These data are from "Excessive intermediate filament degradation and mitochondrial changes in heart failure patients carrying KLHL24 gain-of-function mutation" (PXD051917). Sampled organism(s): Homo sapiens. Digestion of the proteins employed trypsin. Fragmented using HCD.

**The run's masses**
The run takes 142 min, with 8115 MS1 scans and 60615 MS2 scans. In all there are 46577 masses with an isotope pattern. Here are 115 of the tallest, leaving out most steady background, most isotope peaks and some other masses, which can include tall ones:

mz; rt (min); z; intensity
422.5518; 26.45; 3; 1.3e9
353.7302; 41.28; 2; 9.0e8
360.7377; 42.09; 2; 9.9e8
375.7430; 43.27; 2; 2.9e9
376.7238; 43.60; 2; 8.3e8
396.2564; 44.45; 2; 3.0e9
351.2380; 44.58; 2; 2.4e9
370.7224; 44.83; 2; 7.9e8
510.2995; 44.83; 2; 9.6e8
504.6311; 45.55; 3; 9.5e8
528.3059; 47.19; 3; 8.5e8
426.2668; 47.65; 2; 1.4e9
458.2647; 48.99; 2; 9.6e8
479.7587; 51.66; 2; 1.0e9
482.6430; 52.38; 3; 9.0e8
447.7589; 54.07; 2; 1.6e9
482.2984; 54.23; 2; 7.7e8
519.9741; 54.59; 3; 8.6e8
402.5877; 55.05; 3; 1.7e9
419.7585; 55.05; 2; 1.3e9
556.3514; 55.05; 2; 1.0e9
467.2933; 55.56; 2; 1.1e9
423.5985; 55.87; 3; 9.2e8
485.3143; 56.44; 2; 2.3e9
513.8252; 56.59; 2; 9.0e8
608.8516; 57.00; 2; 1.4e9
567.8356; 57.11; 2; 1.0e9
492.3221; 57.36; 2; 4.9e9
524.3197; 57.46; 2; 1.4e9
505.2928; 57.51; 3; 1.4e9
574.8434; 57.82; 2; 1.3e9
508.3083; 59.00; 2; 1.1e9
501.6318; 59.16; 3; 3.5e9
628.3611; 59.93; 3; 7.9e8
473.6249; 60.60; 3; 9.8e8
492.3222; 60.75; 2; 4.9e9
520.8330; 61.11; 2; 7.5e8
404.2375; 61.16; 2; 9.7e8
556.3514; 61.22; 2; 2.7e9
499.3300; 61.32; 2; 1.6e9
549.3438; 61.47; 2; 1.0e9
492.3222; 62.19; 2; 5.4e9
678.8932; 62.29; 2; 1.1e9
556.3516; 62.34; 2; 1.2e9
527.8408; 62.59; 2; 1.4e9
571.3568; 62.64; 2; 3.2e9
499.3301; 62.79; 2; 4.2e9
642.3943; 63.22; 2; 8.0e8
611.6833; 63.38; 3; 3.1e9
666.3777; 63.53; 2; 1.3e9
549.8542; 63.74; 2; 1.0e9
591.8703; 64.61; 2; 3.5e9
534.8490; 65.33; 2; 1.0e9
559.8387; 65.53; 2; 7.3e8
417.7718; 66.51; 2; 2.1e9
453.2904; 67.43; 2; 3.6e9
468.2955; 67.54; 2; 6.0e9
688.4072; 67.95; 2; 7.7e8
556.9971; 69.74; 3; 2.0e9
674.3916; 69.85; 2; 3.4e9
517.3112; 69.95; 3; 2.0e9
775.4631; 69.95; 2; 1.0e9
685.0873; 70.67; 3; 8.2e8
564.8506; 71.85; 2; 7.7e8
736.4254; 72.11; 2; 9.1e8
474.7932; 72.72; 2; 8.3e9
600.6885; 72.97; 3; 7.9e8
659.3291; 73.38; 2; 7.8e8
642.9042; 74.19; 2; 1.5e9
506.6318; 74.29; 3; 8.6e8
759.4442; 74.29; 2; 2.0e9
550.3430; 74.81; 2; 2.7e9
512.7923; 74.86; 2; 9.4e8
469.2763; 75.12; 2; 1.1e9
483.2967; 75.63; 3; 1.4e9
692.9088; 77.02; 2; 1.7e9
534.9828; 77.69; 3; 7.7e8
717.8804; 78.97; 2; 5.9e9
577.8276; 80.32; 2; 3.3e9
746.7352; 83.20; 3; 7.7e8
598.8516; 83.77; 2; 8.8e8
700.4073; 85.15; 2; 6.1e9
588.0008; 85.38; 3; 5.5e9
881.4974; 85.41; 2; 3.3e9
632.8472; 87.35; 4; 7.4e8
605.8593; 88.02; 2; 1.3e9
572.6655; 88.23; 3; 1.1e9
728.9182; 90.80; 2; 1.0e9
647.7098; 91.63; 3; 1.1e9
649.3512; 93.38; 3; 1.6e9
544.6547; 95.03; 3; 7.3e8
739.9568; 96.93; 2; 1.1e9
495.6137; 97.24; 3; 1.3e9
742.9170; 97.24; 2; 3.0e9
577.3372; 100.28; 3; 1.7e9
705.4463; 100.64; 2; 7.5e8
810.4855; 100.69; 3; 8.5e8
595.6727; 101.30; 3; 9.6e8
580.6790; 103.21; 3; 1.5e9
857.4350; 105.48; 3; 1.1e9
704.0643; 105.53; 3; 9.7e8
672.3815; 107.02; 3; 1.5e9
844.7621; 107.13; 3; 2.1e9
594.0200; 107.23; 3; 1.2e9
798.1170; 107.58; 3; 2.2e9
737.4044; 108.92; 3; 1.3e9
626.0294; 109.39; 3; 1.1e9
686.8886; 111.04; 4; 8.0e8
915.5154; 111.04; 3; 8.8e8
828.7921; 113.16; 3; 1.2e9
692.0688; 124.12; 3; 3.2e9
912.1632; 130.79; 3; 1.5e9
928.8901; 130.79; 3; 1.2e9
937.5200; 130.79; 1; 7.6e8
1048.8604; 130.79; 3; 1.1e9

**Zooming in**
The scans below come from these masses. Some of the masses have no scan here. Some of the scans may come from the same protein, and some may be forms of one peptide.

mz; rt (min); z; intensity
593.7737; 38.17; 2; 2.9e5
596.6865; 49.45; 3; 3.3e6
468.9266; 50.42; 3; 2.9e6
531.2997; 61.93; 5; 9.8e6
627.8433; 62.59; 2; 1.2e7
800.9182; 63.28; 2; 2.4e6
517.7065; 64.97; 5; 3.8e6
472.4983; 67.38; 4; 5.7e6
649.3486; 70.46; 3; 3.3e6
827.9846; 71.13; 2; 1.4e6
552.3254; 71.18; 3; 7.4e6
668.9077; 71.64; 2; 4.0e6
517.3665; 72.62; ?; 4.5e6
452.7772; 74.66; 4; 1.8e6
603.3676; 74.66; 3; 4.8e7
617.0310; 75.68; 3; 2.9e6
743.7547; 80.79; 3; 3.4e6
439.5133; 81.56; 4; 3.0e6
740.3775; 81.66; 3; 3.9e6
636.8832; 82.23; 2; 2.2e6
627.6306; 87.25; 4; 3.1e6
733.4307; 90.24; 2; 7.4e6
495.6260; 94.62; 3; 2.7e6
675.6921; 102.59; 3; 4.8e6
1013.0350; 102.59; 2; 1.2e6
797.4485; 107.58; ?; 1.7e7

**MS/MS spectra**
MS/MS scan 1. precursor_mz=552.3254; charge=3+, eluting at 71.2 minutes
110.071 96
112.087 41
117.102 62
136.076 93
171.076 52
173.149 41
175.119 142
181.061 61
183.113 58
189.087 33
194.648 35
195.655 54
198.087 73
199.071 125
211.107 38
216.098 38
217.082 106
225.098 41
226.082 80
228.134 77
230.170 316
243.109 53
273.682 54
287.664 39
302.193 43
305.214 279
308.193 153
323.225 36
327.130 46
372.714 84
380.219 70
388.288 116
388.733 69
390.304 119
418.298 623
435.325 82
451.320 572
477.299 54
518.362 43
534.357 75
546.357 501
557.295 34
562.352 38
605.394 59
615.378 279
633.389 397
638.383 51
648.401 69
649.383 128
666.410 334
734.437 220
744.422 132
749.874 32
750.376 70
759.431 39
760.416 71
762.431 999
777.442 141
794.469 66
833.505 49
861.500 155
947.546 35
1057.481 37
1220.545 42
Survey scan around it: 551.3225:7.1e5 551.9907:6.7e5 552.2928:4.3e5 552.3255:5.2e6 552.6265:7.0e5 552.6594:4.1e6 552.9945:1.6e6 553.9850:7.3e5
Ion assignments:
m/z 451.320: y1
m/z 666.410: y3
m/z 794.469: y4
m/z 418.298: b1
m/z 546.357: b2
m/z 633.389: b3
m/z 762.431: b4
m/z 861.500: b5
m/z 534.357: y2-H2O
m/z 648.401: y3-H2O
m/z 649.383: y3-NH3
m/z 777.442: y4-NH3
m/z 388.733: y4-H2O++
m/z 615.378: b3-H2O
m/z 744.422: b4-H2O
m/z 390.304: a1
m/z 518.362: a2
m/z 605.394: a3
m/z 734.437: a4
m/z 833.505: a5
m/z 189.087: int(SE-CO)
m/z 198.087: int(QS-H2O)
m/z 199.071: int(SE-H2O)
m/z 216.098: int(QS)
m/z 217.082: int(SE)
m/z 228.134: int(VQ)
m/z 243.109: int(QN)
m/z 305.214: intact tag
First choice: (+304.21)-LQSEVQNTK(+304.21)
Confidence in the match: 99%

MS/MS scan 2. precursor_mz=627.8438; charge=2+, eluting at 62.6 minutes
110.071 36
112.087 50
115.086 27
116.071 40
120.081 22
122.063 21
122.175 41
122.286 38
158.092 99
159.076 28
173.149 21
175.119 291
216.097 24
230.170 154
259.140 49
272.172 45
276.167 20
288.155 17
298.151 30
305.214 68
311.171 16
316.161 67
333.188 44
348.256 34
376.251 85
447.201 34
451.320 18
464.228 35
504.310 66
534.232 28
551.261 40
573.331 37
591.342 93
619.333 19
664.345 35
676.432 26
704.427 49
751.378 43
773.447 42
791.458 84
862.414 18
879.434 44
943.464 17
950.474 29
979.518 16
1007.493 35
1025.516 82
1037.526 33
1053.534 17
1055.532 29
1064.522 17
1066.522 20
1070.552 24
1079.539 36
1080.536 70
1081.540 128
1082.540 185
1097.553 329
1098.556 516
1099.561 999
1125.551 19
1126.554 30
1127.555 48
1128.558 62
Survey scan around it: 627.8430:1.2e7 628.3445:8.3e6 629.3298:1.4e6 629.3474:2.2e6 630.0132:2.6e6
Ion assignments:
m/z 175.119: y1
m/z 276.167: y2
m/z 333.188: y3
m/z 464.228: y4
m/z 551.261: y5
m/z 664.345: y6
m/z 751.378: y7
m/z 879.434: y8
m/z 376.251: b1
m/z 504.310: b2
m/z 591.342: b3
m/z 704.427: b4
m/z 791.458: b5
m/z 979.518: b7
m/z 158.092: y1-NH3
m/z 259.140: y2-NH3
m/z 316.161: y3-NH3
m/z 447.201: y4-NH3
m/z 534.232: y5-NH3
m/z 862.414: y8-NH3
m/z 573.331: b3-H2O
m/z 773.447: b5-H2O
m/z 348.256: a1
m/z 676.432: a4
m/z 619.333: precursor-NH3++
m/z 288.155: int(SLS)
m/z 112.087: Imm-R-NH3
m/z 305.214: intact tag
First choice: (+304.21)-AQSLSMGTR
Confidence in the match: 99%

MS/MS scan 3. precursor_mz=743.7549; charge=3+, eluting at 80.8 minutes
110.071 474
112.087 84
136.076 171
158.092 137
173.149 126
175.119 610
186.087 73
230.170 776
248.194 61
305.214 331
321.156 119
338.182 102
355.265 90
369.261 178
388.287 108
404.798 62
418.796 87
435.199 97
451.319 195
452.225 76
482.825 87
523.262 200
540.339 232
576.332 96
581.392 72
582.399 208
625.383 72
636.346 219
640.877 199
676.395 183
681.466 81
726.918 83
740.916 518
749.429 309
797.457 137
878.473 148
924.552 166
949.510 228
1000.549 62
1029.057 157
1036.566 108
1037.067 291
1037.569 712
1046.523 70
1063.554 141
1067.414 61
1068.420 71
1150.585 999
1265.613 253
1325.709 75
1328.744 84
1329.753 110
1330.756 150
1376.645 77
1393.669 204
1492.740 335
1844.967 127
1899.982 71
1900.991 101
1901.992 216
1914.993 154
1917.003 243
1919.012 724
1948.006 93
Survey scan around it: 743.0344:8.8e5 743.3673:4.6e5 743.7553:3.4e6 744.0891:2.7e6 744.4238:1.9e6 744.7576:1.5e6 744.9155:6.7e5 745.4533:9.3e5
Ion assignments:
m/z 175.119: y1
m/z 338.182: y2
m/z 452.225: y3
m/z 523.262: y4
m/z 636.346: y5
m/z 749.429: y6
m/z 878.473: y7
m/z 949.510: y8
m/z 1063.554: y9
m/z 1150.585: y10
m/z 1265.613: y11
m/z 1393.669: y12
m/z 1492.740: y13
m/z 369.261: b1++
m/z 418.796: b2++
m/z 482.825: b3++
m/z 540.339: b4++
m/z 640.877: b6++
m/z 676.395: b7++
m/z 740.916: b8++
m/z 797.457: b9++
m/z 158.092: y1-NH3
m/z 321.156: y2-NH3
m/z 435.199: y3-NH3
m/z 1046.523: y9-NH3
m/z 1376.645: y12-NH3
m/z 186.087: int(NA)
m/z 112.087: Imm-R-NH3
m/z 136.076: Imm-Y
m/z 305.214: intact tag
First choice: (+304.21)-K(+304.21)VQDSNAEILANYR
Confidence in the match: 99%

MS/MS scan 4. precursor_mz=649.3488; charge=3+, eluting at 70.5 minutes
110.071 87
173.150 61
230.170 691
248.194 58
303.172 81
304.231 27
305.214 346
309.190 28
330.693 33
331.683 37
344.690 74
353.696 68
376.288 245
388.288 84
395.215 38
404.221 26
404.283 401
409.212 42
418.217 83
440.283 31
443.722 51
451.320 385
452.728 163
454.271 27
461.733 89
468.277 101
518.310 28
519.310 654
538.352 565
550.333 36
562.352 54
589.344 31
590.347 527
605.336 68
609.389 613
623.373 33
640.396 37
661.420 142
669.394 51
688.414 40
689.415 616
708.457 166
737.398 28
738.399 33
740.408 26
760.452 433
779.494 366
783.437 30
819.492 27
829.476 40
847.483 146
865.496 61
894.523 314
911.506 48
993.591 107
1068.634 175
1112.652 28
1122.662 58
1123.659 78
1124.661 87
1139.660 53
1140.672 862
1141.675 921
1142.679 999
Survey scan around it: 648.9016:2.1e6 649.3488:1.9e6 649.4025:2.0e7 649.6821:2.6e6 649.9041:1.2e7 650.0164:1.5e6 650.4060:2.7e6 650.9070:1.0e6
Ion assignments:
m/z 451.320: y1
m/z 538.352: y2
m/z 669.394: y3
m/z 783.437: y4
m/z 468.277: b1
m/z 605.336: b2
m/z 303.172: b2++
m/z 353.696: b3++
m/z 418.217: b4++
m/z 461.733: b5++
m/z 344.690: b3-H2O++
m/z 409.212: b4-H2O++
m/z 452.728: b5-H2O++
m/z 440.283: a1
m/z 110.071: Imm-H
m/z 305.214: intact tag
First choice: (+304.21)-YHTESLQNMSK(+304.21)
Confidence in the match: 99%
Probable second peptide in the scan: (+304.21)-VDAVASK(+304.21) [z=2] - b2 519.310, b3 590.347, y3 609.389, b4 689.415, y4 708.457, b5 760.452, y5 779.494, b6 847.483, y6 894.523

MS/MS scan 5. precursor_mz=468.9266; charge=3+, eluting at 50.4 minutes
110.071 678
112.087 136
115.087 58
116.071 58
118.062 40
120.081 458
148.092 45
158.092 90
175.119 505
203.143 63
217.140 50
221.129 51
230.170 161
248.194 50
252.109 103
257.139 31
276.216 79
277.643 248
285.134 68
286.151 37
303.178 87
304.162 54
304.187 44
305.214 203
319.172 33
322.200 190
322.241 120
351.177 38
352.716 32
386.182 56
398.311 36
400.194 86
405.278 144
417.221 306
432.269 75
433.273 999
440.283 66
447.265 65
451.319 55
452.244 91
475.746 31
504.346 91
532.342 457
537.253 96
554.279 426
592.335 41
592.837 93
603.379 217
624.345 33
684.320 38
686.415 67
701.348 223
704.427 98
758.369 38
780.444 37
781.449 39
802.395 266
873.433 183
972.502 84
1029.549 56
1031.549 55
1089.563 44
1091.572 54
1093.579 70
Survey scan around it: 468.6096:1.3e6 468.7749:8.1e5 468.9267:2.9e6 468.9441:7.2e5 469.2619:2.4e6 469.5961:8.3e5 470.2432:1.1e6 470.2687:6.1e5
Ion assignments:
m/z 175.119: y1
m/z 303.178: y2
m/z 417.221: y3
m/z 554.279: y4
m/z 277.643: y4++
m/z 701.348: y5
m/z 351.177: y5++
m/z 802.395: y6
m/z 873.433: y7
m/z 972.502: y8
m/z 433.273: b1
m/z 532.342: b2
m/z 603.379: b3
m/z 704.427: b4
m/z 158.092: y1-NH3
m/z 286.151: y2-NH3
m/z 400.194: y3-NH3
m/z 537.253: y4-NH3
m/z 684.320: y5-NH3
m/z 686.415: b4-H2O
m/z 405.278: a1
m/z 504.346: a2
m/z 252.109: int(HN)
m/z 257.139: int(FH-CO)
m/z 285.134: int(FH)
m/z 386.182: int(TFH)
m/z 110.071: Imm-H
m/z 112.087: Imm-R-NH3
m/z 120.081: Imm-F
m/z 305.214: intact tag
First choice: (+304.21)-QVATFHNQR
Confidence in the match: 99%

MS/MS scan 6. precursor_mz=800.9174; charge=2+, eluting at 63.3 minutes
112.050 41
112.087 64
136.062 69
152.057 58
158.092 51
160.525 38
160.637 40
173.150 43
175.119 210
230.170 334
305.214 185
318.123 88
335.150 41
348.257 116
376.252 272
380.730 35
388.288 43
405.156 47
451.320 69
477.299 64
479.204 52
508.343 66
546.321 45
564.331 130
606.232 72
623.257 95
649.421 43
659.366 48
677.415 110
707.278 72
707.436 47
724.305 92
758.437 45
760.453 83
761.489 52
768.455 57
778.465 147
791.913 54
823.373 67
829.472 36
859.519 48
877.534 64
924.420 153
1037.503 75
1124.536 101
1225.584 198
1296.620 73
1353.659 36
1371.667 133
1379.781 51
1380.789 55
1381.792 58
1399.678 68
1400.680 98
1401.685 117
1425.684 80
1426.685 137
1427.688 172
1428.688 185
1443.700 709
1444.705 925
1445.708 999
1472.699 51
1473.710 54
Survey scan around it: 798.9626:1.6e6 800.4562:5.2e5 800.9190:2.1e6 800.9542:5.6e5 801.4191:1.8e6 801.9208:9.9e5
Ion assignments:
m/z 175.119: y1
m/z 335.150: y2
m/z 479.204: y4
m/z 623.257: y6
m/z 724.305: y7
m/z 823.373: y8
m/z 924.420: y9
m/z 1037.503: y10
m/z 1124.536: y11
m/z 1225.584: y12
m/z 376.252: b1
m/z 477.299: b2
m/z 564.331: b3
m/z 677.415: b4
m/z 778.465: b5
m/z 877.534: b6
m/z 158.092: y1-NH3
m/z 318.123: y2-NH3
m/z 405.156: y3-NH3
m/z 606.232: y6-NH3
m/z 707.278: y7-NH3
m/z 546.321: b3-H2O
m/z 760.453: b5-H2O
m/z 859.519: b6-H2O
m/z 348.257: a1
m/z 649.421: a4
m/z 791.913: precursor-H2O++
m/z 112.087: Imm-R-NH3
m/z 305.214: intact tag
First choice: (+304.21)-ATSITVTGSGSC(+57.02)R
Confidence in the match: 99%

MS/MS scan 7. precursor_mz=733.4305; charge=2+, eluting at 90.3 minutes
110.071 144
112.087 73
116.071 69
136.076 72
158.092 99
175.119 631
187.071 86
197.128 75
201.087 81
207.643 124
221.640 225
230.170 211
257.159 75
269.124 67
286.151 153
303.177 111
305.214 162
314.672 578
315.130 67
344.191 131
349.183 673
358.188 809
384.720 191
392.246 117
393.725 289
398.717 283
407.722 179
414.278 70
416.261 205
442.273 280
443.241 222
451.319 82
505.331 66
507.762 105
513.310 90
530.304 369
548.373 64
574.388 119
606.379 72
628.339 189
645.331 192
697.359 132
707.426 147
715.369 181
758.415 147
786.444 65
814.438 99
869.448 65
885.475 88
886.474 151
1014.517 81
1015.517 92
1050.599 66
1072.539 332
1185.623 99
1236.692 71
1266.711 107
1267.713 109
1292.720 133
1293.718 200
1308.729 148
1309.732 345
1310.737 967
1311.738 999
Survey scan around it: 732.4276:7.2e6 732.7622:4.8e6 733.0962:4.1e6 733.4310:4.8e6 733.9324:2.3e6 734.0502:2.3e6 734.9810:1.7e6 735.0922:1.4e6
Ion assignments:
m/z 175.119: y1
m/z 303.177: y2
m/z 416.261: y3
m/z 392.246: b1
m/z 505.331: b2
m/z 606.379: b3
m/z 707.426: b4
m/z 1050.599: b7
m/z 158.092: y1-NH3
m/z 286.151: y2-NH3
m/z 628.339: y5-H2O
m/z 314.672: y5-H2O++
m/z 112.087: Imm-R-NH3
m/z 305.214: intact tag
First choice: (+304.21)-SLTTITELQR
Confidence in the match: 99%
Probable second peptide in the scan: (+304.21)-HADSVAELGEQIDNLQR [z=3] - b2 513.310, y4 530.304, y5 645.331, b4 715.369, y6 758.415, b5 814.438, b6 885.475, y7 886.474, b7 1014.517, y8 1015.517, y9 1072.539, y10 1185.623

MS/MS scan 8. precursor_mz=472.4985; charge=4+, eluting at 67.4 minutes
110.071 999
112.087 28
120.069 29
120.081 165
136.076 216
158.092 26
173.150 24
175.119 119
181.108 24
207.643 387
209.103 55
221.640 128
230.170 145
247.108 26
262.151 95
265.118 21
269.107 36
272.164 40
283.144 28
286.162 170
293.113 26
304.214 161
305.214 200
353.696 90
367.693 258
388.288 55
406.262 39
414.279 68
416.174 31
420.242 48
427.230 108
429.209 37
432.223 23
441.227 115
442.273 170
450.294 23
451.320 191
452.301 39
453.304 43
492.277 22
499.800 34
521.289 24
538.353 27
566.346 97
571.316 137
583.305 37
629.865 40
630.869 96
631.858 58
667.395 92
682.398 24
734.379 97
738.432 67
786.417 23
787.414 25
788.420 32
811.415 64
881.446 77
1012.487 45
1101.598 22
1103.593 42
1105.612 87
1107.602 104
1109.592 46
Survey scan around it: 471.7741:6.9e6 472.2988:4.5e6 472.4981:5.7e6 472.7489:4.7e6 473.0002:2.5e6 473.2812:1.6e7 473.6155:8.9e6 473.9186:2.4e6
Ion assignments:
m/z 451.320: y1
m/z 566.346: y2
m/z 667.395: y3
m/z 738.432: y4
m/z 442.273: b1
m/z 221.640: b1++
m/z 571.316: b2
m/z 286.162: b2++
m/z 734.379: b3
m/z 367.693: b3++
m/z 881.446: b4
m/z 441.227: b4++
m/z 1012.487: b5
m/z 432.223: b4-H2O++
m/z 414.279: a1
m/z 181.108: int(HA-CO)
m/z 209.103: int(HA)
m/z 265.118: int(EY-CO)
m/z 269.107: int(MH)
m/z 293.113: int(EY)
m/z 416.174: int(FMH)
m/z 110.071: Imm-H
m/z 120.081: Imm-F
m/z 136.076: Imm-Y
m/z 305.214: intact tag
First choice: (+304.21)-HEYFMHATDK(+304.21)
Confidence in the match: 99%

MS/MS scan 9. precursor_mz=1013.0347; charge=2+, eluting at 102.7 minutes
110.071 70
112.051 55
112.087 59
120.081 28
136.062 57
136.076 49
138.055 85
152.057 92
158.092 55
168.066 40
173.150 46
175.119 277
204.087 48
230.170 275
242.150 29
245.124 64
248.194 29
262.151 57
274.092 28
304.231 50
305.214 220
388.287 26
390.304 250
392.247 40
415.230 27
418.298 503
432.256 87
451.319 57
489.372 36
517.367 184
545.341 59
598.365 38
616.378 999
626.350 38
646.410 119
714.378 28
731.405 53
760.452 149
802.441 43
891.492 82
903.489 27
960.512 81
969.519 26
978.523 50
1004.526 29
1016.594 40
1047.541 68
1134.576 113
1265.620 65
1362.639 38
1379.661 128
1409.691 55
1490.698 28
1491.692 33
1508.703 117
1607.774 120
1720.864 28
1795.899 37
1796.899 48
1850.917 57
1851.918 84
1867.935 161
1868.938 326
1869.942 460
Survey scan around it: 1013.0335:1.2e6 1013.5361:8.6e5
Ion assignments:
m/z 175.119: y1
m/z 262.151: y2
m/z 432.256: y4
m/z 545.341: y5
m/z 616.378: y6
m/z 731.405: y7
m/z 802.441: y8
m/z 903.489: y9
m/z 960.512: y10
m/z 1047.541: y11
m/z 1134.576: y12
m/z 1265.620: y13
m/z 1379.661: y14
m/z 1508.703: y15
m/z 1607.774: y16
m/z 418.298: b1
m/z 517.367: b2
m/z 646.410: b3
m/z 760.452: b4
m/z 891.492: b5
m/z 978.523: b6
m/z 1409.691: b11
m/z 158.092: y1-NH3
m/z 245.124: y2-NH3
m/z 415.230: y4-NH3
m/z 598.365: y6-H2O
m/z 714.378: y7-NH3
m/z 1362.639: y14-NH3
m/z 1490.698: y15-H2O
m/z 390.304: a1
m/z 489.372: a2
m/z 1004.526: precursor-NH3++
m/z 242.150: int(ALG)
m/z 112.087: Imm-R-NH3
m/z 305.214: intact tag
m/z 1491.692: y15-H2O M+1
First choice: (+304.21)-LVENMSSGTADALGLSR
Confidence in the match: 99%

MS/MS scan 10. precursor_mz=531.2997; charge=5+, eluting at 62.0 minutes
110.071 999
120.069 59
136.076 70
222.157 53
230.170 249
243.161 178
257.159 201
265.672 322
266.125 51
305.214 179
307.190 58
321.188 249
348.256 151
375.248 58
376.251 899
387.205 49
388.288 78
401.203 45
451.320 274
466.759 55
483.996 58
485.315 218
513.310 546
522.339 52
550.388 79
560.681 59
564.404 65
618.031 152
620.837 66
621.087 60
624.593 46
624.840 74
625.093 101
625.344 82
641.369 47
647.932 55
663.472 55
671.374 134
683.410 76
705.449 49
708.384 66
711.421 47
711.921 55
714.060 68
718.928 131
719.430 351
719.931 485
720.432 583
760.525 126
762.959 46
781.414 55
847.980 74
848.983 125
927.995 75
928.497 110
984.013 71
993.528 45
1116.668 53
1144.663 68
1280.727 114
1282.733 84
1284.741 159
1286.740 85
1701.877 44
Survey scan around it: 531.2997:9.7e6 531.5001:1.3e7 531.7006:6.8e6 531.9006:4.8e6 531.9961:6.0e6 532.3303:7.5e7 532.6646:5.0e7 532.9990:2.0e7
Ion assignments:
m/z 451.320: y1
m/z 550.388: y2
m/z 663.472: y3
m/z 760.525: y4
m/z 483.996: y7+++
m/z 522.339: y8+++
m/z 560.681: y9+++
m/z 618.031: y11+++
m/z 671.374: y12+++
m/z 714.060: y13+++
m/z 376.251: b1
m/z 513.310: b2
m/z 257.159: b2++
m/z 641.369: b3
m/z 321.188: b3++
m/z 401.203: b4++
m/z 348.256: a1
m/z 485.315: a2
m/z 266.125: int(HQ)
m/z 110.071: Imm-H
m/z 305.214: intact tag
First choice: (+304.21)-AHQC(+57.02)GDDDK(+304.21)TRPLVK(+304.21)
Confidence in the match: 99%

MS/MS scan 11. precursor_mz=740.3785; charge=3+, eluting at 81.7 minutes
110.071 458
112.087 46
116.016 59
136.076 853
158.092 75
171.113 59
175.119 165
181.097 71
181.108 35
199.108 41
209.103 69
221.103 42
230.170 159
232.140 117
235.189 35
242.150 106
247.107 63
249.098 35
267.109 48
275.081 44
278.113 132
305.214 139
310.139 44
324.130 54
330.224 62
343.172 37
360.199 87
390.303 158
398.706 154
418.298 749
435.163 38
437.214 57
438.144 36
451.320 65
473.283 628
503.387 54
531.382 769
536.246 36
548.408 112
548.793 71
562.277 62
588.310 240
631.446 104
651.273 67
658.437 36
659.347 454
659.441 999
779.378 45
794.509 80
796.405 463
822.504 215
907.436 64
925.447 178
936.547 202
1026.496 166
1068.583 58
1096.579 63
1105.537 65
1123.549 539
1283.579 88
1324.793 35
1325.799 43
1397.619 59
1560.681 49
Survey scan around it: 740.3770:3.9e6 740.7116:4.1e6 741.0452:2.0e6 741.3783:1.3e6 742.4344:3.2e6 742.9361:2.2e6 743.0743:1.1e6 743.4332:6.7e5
Ion assignments:
m/z 175.119: y1
m/z 232.140: y2
m/z 360.199: y3
m/z 473.283: y4
m/z 588.310: y5
m/z 659.347: y6
m/z 796.405: y7
m/z 398.706: y7++
m/z 925.447: y8
m/z 1026.496: y9
m/z 1123.549: y10
m/z 562.277: y10++
m/z 1283.579: y11
m/z 1397.619: y12
m/z 1560.681: y13
m/z 418.298: b1
m/z 531.382: b2
m/z 659.441: b3
m/z 822.504: b4
m/z 936.547: b5
m/z 1096.579: b6
m/z 158.092: y1-NH3
m/z 343.172: y3-NH3
m/z 779.378: y7-NH3
m/z 907.436: y8-H2O
m/z 1105.537: y10-H2O
m/z 390.303: a1
m/z 503.387: a2
m/z 631.446: a3
m/z 794.509: a4
m/z 1068.583: a6
m/z 171.113: int(PT-CO)
m/z 181.097: int(PT-H2O)
m/z 181.108: int(HA-CO)
m/z 199.108: int(PT)
m/z 209.103: int(HA)
m/z 242.150: int(LQ)
m/z 249.098: int(EH-H2O)
m/z 267.109: int(EH)
m/z 275.081: int(NC(+57.02))
m/z 278.113: int(YN)
m/z 324.130: int(HAD)
m/z 437.214: int(HADL)
m/z 438.144: int(YNC(+57.02))
m/z 536.246: int(PTEHA)
m/z 651.273: int(PTEHAD)
m/z 110.071: Imm-H
m/z 112.087: Imm-R-NH3
m/z 136.076: Imm-Y
m/z 305.214: intact tag
First choice: (+304.21)-LLQYNC(+57.02)PTEHADLQGR
Confidence in the match: 99%

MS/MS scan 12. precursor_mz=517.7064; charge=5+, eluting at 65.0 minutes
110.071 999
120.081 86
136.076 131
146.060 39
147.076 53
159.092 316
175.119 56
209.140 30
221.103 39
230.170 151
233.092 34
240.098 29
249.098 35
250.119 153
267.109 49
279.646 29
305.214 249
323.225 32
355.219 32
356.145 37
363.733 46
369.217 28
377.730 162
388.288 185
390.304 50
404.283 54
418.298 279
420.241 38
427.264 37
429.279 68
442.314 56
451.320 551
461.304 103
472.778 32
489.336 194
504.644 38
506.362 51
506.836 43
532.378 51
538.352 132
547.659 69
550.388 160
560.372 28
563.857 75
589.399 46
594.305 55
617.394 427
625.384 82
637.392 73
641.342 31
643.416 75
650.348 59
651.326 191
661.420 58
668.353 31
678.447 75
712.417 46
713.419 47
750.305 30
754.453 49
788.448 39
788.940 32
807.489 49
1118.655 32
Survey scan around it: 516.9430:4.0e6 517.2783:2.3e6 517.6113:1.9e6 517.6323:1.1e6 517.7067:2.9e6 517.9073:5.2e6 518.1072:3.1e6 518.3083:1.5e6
Ion assignments:
m/z 451.320: y1
m/z 550.388: y2
m/z 678.447: y3
m/z 807.489: y4
m/z 472.778: y5++
m/z 650.348: y8++
m/z 418.298: b1
m/z 489.336: b2
m/z 617.394: b3
m/z 754.453: b4
m/z 377.730: b4++
m/z 427.264: b5++
m/z 643.416: b6++
m/z 429.279: b6+++
m/z 504.644: b8+++
m/z 547.659: b9+++
m/z 532.378: y2-H2O
m/z 661.420: y3-NH3
m/z 641.342: y8-H2O++
m/z 369.217: b4-NH3++
m/z 390.304: a1
m/z 589.399: a3
m/z 249.098: int(EH-H2O)
m/z 267.109: int(EH)
m/z 356.145: int(PEE)
m/z 750.305: int(PEEHEQ)
m/z 788.448: int(K(+304.21)PEE)
m/z 110.071: Imm-H
m/z 305.214: intact tag
First choice: (+304.21)-LAQHVK(+304.21)PEEHEQVK(+304.21)
Confidence in the match: 99%

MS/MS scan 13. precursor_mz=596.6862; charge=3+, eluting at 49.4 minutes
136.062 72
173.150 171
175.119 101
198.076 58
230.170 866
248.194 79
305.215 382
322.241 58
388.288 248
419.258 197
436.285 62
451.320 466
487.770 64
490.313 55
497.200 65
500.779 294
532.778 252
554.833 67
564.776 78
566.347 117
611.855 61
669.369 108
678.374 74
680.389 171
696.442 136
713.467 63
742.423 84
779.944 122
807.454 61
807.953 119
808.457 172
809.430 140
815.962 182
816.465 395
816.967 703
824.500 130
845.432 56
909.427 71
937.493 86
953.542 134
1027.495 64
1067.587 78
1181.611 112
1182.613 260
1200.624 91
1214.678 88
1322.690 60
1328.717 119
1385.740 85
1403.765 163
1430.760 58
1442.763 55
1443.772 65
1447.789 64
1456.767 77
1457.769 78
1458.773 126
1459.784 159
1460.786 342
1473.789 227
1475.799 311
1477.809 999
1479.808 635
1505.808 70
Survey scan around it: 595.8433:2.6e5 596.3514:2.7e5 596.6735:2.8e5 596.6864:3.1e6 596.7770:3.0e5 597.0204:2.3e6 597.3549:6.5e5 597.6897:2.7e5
Ion assignments:
m/z 451.320: y1
m/z 566.347: y2
m/z 680.389: y3
m/z 809.430: y4
m/z 937.493: y5
m/z 419.258: b1
m/z 490.313: b3++
m/z 554.833: b4++
m/z 611.855: b5++
m/z 669.369: b6++
m/z 305.215: intact tag
First choice: (+304.21)-NK(+304.21)QENDK(+304.21)
Confidence in the match: 90%

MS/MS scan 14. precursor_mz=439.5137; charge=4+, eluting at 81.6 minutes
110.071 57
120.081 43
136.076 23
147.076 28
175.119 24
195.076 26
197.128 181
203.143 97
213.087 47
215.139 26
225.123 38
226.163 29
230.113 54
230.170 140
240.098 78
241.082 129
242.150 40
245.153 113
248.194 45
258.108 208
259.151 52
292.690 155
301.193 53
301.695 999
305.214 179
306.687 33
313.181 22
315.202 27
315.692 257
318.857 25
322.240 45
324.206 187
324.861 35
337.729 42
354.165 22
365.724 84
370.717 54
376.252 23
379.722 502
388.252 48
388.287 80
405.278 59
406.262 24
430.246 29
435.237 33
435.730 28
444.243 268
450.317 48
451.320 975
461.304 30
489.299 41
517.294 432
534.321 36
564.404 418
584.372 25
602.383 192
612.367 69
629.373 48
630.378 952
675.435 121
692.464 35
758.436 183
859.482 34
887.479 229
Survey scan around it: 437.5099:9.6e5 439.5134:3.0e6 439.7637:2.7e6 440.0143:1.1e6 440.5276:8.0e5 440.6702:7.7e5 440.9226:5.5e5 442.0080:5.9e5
Ion assignments: no assignments
First choice: no peptide assigned

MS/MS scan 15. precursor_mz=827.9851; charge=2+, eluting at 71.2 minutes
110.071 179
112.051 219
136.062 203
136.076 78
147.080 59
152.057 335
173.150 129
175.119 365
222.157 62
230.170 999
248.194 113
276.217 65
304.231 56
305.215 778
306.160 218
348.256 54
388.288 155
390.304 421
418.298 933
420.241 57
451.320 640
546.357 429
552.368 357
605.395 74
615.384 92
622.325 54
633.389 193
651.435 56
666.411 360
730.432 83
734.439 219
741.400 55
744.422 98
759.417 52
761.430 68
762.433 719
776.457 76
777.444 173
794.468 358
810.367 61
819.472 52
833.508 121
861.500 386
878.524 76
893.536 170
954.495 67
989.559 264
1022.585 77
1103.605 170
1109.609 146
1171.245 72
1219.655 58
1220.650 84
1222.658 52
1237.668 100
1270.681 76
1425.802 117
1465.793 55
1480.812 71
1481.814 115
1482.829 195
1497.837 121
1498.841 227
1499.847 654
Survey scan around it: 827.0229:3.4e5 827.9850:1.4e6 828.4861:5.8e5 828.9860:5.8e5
Same neutral mass as scan 1, at another charge and at about the same time. Shared peaks include that scan's b1, b2, b3, b4, b5, y1, y3 and y4.
Ion assignments:
m/z 451.320: y1
m/z 552.368: y2
m/z 666.411: y3
m/z 794.468: y4
m/z 893.536: y5
m/z 1022.585: y6
m/z 1109.609: y7
m/z 1237.668: y8
m/z 418.298: b1
m/z 546.357: b2
m/z 633.389: b3
m/z 762.433: b4
m/z 861.500: b5
m/z 989.559: b6
m/z 1103.605: b7
m/z 776.457: y4-H2O
m/z 777.444: y4-NH3
m/z 1219.655: y8-H2O
m/z 1220.650: y8-NH3
m/z 615.384: b3-H2O
m/z 744.422: b4-H2O
m/z 390.304: a1
m/z 605.395: a3
m/z 734.439: a4
m/z 833.508: a5
m/z 819.472: precursor-NH3++
m/z 305.215: intact tag
First choice: (+304.21)-LQSEVQNTK(+304.21)
Confidence in the match: 99%

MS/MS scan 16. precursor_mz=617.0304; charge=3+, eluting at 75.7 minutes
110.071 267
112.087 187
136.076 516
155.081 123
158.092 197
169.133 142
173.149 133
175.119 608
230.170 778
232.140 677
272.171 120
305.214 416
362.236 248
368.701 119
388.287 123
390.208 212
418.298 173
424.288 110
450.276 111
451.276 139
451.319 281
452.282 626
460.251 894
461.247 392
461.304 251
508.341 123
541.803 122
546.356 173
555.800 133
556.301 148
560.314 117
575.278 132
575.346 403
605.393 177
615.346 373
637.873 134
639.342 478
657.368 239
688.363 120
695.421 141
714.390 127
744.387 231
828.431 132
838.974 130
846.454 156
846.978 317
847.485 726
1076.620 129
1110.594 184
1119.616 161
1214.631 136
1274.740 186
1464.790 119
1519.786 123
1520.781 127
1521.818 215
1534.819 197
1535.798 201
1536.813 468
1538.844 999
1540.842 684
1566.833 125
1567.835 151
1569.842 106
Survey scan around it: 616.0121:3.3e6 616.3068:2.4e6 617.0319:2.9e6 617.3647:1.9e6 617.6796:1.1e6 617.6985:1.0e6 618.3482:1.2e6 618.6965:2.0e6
Ion assignments:
m/z 175.119: y1
m/z 232.140: y2
m/z 460.251: y4
m/z 575.278: y5
m/z 688.363: y6
m/z 1274.740: y9
m/z 637.873: y9++
m/z 362.236: b1
m/z 461.304: b2
m/z 575.346: b3
m/z 695.421: b8++
m/z 158.092: y1-NH3
m/z 112.087: Imm-R-NH3
m/z 305.214: intact tag
First choice: (+304.21)-GVNPGK(+304.21)LDVEGR
Confidence in the match: 99%

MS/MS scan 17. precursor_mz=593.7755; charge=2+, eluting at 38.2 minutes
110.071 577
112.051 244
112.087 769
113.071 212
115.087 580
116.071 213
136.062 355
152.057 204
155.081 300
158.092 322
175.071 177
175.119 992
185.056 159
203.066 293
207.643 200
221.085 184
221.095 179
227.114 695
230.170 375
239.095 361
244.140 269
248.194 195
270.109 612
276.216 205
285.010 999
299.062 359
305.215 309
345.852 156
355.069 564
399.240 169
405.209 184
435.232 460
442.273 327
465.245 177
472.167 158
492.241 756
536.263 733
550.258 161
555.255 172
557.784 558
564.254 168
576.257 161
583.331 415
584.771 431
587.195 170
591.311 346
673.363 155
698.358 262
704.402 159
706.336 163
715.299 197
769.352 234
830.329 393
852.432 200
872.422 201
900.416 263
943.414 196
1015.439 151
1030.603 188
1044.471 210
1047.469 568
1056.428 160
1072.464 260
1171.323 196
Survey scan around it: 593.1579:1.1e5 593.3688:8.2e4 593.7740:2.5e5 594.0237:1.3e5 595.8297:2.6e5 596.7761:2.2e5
Ion assignments: no assignments
First choice: none found

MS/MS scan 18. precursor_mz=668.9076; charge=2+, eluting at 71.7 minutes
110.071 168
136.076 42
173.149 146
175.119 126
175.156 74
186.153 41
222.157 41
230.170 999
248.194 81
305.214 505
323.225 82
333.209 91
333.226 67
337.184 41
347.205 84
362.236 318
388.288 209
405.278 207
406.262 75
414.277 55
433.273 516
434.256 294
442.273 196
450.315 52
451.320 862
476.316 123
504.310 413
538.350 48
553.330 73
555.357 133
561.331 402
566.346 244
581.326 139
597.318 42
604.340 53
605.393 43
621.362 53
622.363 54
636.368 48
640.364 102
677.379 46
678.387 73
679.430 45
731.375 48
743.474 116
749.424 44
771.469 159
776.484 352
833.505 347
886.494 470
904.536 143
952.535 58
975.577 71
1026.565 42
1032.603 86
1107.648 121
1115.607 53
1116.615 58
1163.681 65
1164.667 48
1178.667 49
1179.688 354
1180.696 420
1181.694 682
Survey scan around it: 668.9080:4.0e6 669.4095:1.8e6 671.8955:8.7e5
Ion assignments:
m/z 451.320: y1
m/z 566.346: y2
m/z 679.430: y3
m/z 776.484: y4
m/z 833.505: y5
m/z 904.536: y6
m/z 975.577: y7
m/z 362.236: b1
m/z 433.273: b2
m/z 504.310: b3
m/z 561.331: b4
m/z 771.469: b6
m/z 886.494: b7
m/z 405.278: a2
m/z 476.316: a3
m/z 743.474: a6
m/z 305.214: intact tag
First choice: (+304.21)-GAAGPLDK(+304.21)
Confidence in the match: 99%

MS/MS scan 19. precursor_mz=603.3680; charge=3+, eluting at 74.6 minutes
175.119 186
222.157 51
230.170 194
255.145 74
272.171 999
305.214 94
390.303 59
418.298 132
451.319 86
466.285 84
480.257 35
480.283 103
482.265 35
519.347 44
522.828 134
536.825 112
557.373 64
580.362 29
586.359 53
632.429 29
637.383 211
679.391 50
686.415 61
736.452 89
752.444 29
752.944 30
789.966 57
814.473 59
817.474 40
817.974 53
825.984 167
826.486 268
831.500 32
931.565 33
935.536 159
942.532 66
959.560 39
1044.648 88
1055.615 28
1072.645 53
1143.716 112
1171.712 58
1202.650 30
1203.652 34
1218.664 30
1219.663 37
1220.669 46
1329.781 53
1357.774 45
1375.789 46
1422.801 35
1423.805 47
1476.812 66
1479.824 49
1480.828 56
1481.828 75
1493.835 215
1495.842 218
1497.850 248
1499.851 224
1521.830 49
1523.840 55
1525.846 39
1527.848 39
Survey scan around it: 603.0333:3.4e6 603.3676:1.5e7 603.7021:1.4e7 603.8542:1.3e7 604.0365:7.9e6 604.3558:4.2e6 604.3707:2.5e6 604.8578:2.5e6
Ion assignments:
m/z 451.319: y1
m/z 580.362: y2
m/z 637.383: y3
m/z 736.452: y4
m/z 418.298: b1
m/z 831.500: b4
m/z 959.560: b5
m/z 480.283: b5++
m/z 1072.645: b6
m/z 536.825: b6++
m/z 1171.712: b7
m/z 586.359: b7++
m/z 1357.774: b9
m/z 679.391: b9++
m/z 557.373: b2-NH3
m/z 686.415: b3-NH3
m/z 814.473: b4-NH3
m/z 942.532: b5-NH3
m/z 1055.615: b6-NH3
m/z 390.303: a1
m/z 931.565: a5
m/z 1044.648: a6
m/z 1143.716: a7
m/z 1329.781: a9
m/z 305.214: intact tag
First choice: (+304.21)-LREQQLVGEK(+304.21)
Confidence in the match: 99%

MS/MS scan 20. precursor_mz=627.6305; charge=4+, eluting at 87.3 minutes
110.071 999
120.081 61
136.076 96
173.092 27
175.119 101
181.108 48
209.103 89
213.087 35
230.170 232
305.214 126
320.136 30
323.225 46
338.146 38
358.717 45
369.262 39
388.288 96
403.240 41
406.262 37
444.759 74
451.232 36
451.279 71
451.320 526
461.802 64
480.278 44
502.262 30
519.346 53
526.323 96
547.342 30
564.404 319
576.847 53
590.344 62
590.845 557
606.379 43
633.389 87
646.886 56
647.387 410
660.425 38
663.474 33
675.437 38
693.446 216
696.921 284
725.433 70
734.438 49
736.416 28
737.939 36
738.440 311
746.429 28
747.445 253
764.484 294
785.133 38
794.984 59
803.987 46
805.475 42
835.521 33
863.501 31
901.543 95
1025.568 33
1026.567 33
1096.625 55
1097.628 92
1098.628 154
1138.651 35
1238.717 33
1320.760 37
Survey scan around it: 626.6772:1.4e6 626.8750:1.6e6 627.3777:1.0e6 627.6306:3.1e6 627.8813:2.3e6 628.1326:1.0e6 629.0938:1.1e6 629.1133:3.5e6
Ion assignments:
m/z 451.320: y1
m/z 564.404: y2
m/z 693.446: y3
m/z 764.484: y4
m/z 901.543: y5
m/z 451.279: y5++
m/z 369.262: b1++
m/z 461.802: b3++
m/z 526.323: b4++
m/z 590.845: b5++
m/z 647.387: b6++
m/z 696.921: b7++
m/z 747.445: b8++
m/z 803.987: b9++
m/z 675.437: y3-H2O
m/z 738.440: b8-H2O++
m/z 794.984: b9-H2O++
m/z 181.108: int(HA-CO)
m/z 209.103: int(HA)
m/z 320.136: int(HAE-H2O)
m/z 338.146: int(HAE)
m/z 451.232: int(LHAE)
m/z 110.071: Imm-H
m/z 305.214: intact tag
First choice: (+304.21)-K(+304.21)GQEEIVTLHAEIK(+304.21)
Confidence in the match: 99%

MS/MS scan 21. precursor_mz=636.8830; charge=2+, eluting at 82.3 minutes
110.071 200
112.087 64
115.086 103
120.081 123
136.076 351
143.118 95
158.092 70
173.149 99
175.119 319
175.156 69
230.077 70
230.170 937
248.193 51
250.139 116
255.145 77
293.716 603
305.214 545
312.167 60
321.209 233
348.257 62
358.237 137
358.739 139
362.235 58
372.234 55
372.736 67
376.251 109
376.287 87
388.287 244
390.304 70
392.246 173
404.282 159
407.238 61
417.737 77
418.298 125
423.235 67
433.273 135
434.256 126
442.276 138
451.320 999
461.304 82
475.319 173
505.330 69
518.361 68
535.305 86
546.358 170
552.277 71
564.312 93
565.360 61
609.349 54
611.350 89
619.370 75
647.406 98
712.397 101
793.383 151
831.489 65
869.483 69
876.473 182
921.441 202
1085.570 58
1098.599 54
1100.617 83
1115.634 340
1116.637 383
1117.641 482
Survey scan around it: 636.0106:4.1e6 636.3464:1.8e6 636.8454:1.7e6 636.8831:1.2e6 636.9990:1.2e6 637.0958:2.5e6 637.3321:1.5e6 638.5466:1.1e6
Ion assignments:
m/z 175.119: y1
m/z 442.276: y4
m/z 869.483: y8
m/z 404.282: b1
m/z 461.304: b2
m/z 831.489: b5
m/z 158.092: y1-NH3
m/z 255.145: y2-NH3
m/z 312.167: y3-NH3
m/z 376.287: a1
m/z 112.087: Imm-R-NH3
m/z 305.214: intact tag
First choice: (+304.21)-VGIQELGPR
Confidence in the match: 90%

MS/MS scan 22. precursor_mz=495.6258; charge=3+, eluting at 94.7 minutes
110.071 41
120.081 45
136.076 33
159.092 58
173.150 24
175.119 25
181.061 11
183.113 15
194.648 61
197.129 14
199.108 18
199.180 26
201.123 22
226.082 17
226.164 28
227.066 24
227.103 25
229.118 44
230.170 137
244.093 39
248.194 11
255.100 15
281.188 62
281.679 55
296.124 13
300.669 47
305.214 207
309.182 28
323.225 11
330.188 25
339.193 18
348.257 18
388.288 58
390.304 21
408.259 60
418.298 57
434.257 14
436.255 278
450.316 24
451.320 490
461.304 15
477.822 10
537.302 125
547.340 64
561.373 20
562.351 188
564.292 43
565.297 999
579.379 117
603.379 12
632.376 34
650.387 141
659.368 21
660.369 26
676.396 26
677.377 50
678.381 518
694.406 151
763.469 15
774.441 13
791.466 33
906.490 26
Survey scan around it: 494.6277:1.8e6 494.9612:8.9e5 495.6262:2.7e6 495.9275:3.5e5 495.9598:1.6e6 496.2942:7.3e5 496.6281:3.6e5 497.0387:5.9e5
Ion assignments:
m/z 451.320: y1
m/z 226.164: y1++
m/z 579.379: y2
m/z 694.406: y3
m/z 436.255: b1
m/z 565.297: b2
m/z 678.381: b3
m/z 791.466: b4
m/z 906.490: b5
m/z 562.351: y2-NH3
m/z 281.679: y2-NH3++
m/z 676.396: y3-H2O
m/z 677.377: y3-NH3
m/z 339.193: y3-NH3++
m/z 660.369: b3-H2O
m/z 408.259: a1
m/z 537.302: a2
m/z 650.387: a3
m/z 763.469: a4
m/z 201.123: int(LD-CO)
m/z 229.118: int(LD)
m/z 244.093: int(DQ)
m/z 305.214: intact tag
First choice: (+304.21)-MELLDQK(+304.21)
Confidence in the match: 98%

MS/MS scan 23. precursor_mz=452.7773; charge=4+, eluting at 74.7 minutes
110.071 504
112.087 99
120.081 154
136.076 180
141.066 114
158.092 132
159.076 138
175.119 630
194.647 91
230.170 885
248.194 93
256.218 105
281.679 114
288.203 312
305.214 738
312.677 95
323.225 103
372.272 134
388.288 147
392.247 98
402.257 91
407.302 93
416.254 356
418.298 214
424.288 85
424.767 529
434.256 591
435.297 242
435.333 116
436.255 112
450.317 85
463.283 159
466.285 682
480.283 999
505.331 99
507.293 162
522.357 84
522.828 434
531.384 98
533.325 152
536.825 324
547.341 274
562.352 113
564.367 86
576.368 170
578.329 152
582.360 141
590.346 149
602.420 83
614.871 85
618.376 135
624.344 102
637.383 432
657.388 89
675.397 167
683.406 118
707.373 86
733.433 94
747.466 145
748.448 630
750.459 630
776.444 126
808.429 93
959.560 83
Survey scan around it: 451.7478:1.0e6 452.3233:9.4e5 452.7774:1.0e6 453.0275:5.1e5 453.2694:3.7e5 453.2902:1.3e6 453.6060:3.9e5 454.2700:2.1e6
Same neutral mass as scan 19, in a different charge state and at about the same time. Recurring here: that scan's b1, b5, b5++, b6++ and y3.
Ion assignments:
m/z 637.383: y3
m/z 418.298: b1
m/z 416.254: b4++
m/z 959.560: b5
m/z 480.283: b5++
m/z 536.825: b6++
m/z 614.871: b8++
m/z 562.352: y2-H2O
m/z 281.679: y2-H2O++
m/z 112.087: Imm-R-NH3
m/z 305.214: intact tag
First choice: (+304.21)-LREQQLVGEK(+304.21)
Confidence in the match: 98%

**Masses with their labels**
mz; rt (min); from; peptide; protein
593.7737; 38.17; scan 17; unknown; -
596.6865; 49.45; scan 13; (+304.21)-NK(+304.21)QENDK(+304.21); UACA
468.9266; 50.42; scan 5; (+304.21)-QVATFHNQR; RPF1
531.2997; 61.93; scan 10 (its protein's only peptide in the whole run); (+304.21)-AHQC(+57.02)GDDDK(+304.21)TRPLVK(+304.21); TRIR (rests on one peptide)
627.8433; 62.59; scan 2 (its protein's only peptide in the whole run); (+304.21)-AQSLSMGTR; AASS (rests on one peptide)
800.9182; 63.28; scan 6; (+304.21)-ATSITVTGSGSC(+57.02)R; DAG1
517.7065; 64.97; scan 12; (+304.21)-LAQHVK(+304.21)PEEHEQVK(+304.21); UACA
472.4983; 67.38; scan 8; (+304.21)-HEYFMHATDK(+304.21); DAG1
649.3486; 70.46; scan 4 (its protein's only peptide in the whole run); (+304.21)-YHTESLQNMSK(+304.21); HEXIM1 (rests on one peptide)
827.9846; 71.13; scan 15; (+304.21)-LQSEVQNTK(+304.21); UACA
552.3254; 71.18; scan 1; (+304.21)-LQSEVQNTK(+304.21); UACA
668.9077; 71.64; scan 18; (+304.21)-GAAGPLDK(+304.21); PICK1
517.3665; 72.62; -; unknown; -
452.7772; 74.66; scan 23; (+304.21)-LREQQLVGEK(+304.21); DAG1
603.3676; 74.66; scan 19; (+304.21)-LREQQLVGEK(+304.21); DAG1
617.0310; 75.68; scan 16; (+304.21)-GVNPGK(+304.21)LDVEGR; UACA
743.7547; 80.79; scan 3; (+304.21)-K(+304.21)VQDSNAEILANYR; UACA
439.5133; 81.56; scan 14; unknown; -
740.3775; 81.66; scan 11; (+304.21)-LLQYNC(+57.02)PTEHADLQGR; UACA
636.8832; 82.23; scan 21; (+304.21)-VGIQELGPR; RPF1
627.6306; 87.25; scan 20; (+304.21)-K(+304.21)GQEEIVTLHAEIK(+304.21); UACA
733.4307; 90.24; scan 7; (+304.21)-SLTTITELQR; UACA
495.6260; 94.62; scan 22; (+304.21)-MELLDQK(+304.21); PICK1
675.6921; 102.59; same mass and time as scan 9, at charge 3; (+304.21)-LVENMSSGTADALGLSR; PICK1
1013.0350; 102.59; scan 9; (+304.21)-LVENMSSGTADALGLSR; PICK1
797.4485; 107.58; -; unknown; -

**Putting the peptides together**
- Scans 1, 3, 7, 11, 12, 13, 15, 16 and 20: 8 peptides of Uveal autoantigen with coiled-coil domains and ankyrin repeats (UACA, Q9BZF9). These scans cover residues 58-69, 120-135, 678-691, 941-968, 1026-1032, 1204-1212 and 1296-1305 of its 1416 residues.
- Scans 5 and 21: 2 peptides of Ribosome production factor 1 (RPF1, Q9H9Y2). These scans cover residues 277-285 and 303-311 of its 349 residues.
- Scans 6, 8, 19 and 23: 3 peptides of Dystroglycan 1 (DAG1, Q14118). These scans cover residues 540-549, 573-582 and 702-714 of its 895 residues.
- Scans 9, 18 and 22: 3 peptides of PRKCA-binding protein (PICK1, Q9NRD5). These scans cover residues 125-141, 319-325 and 401-408 of its 415 residues.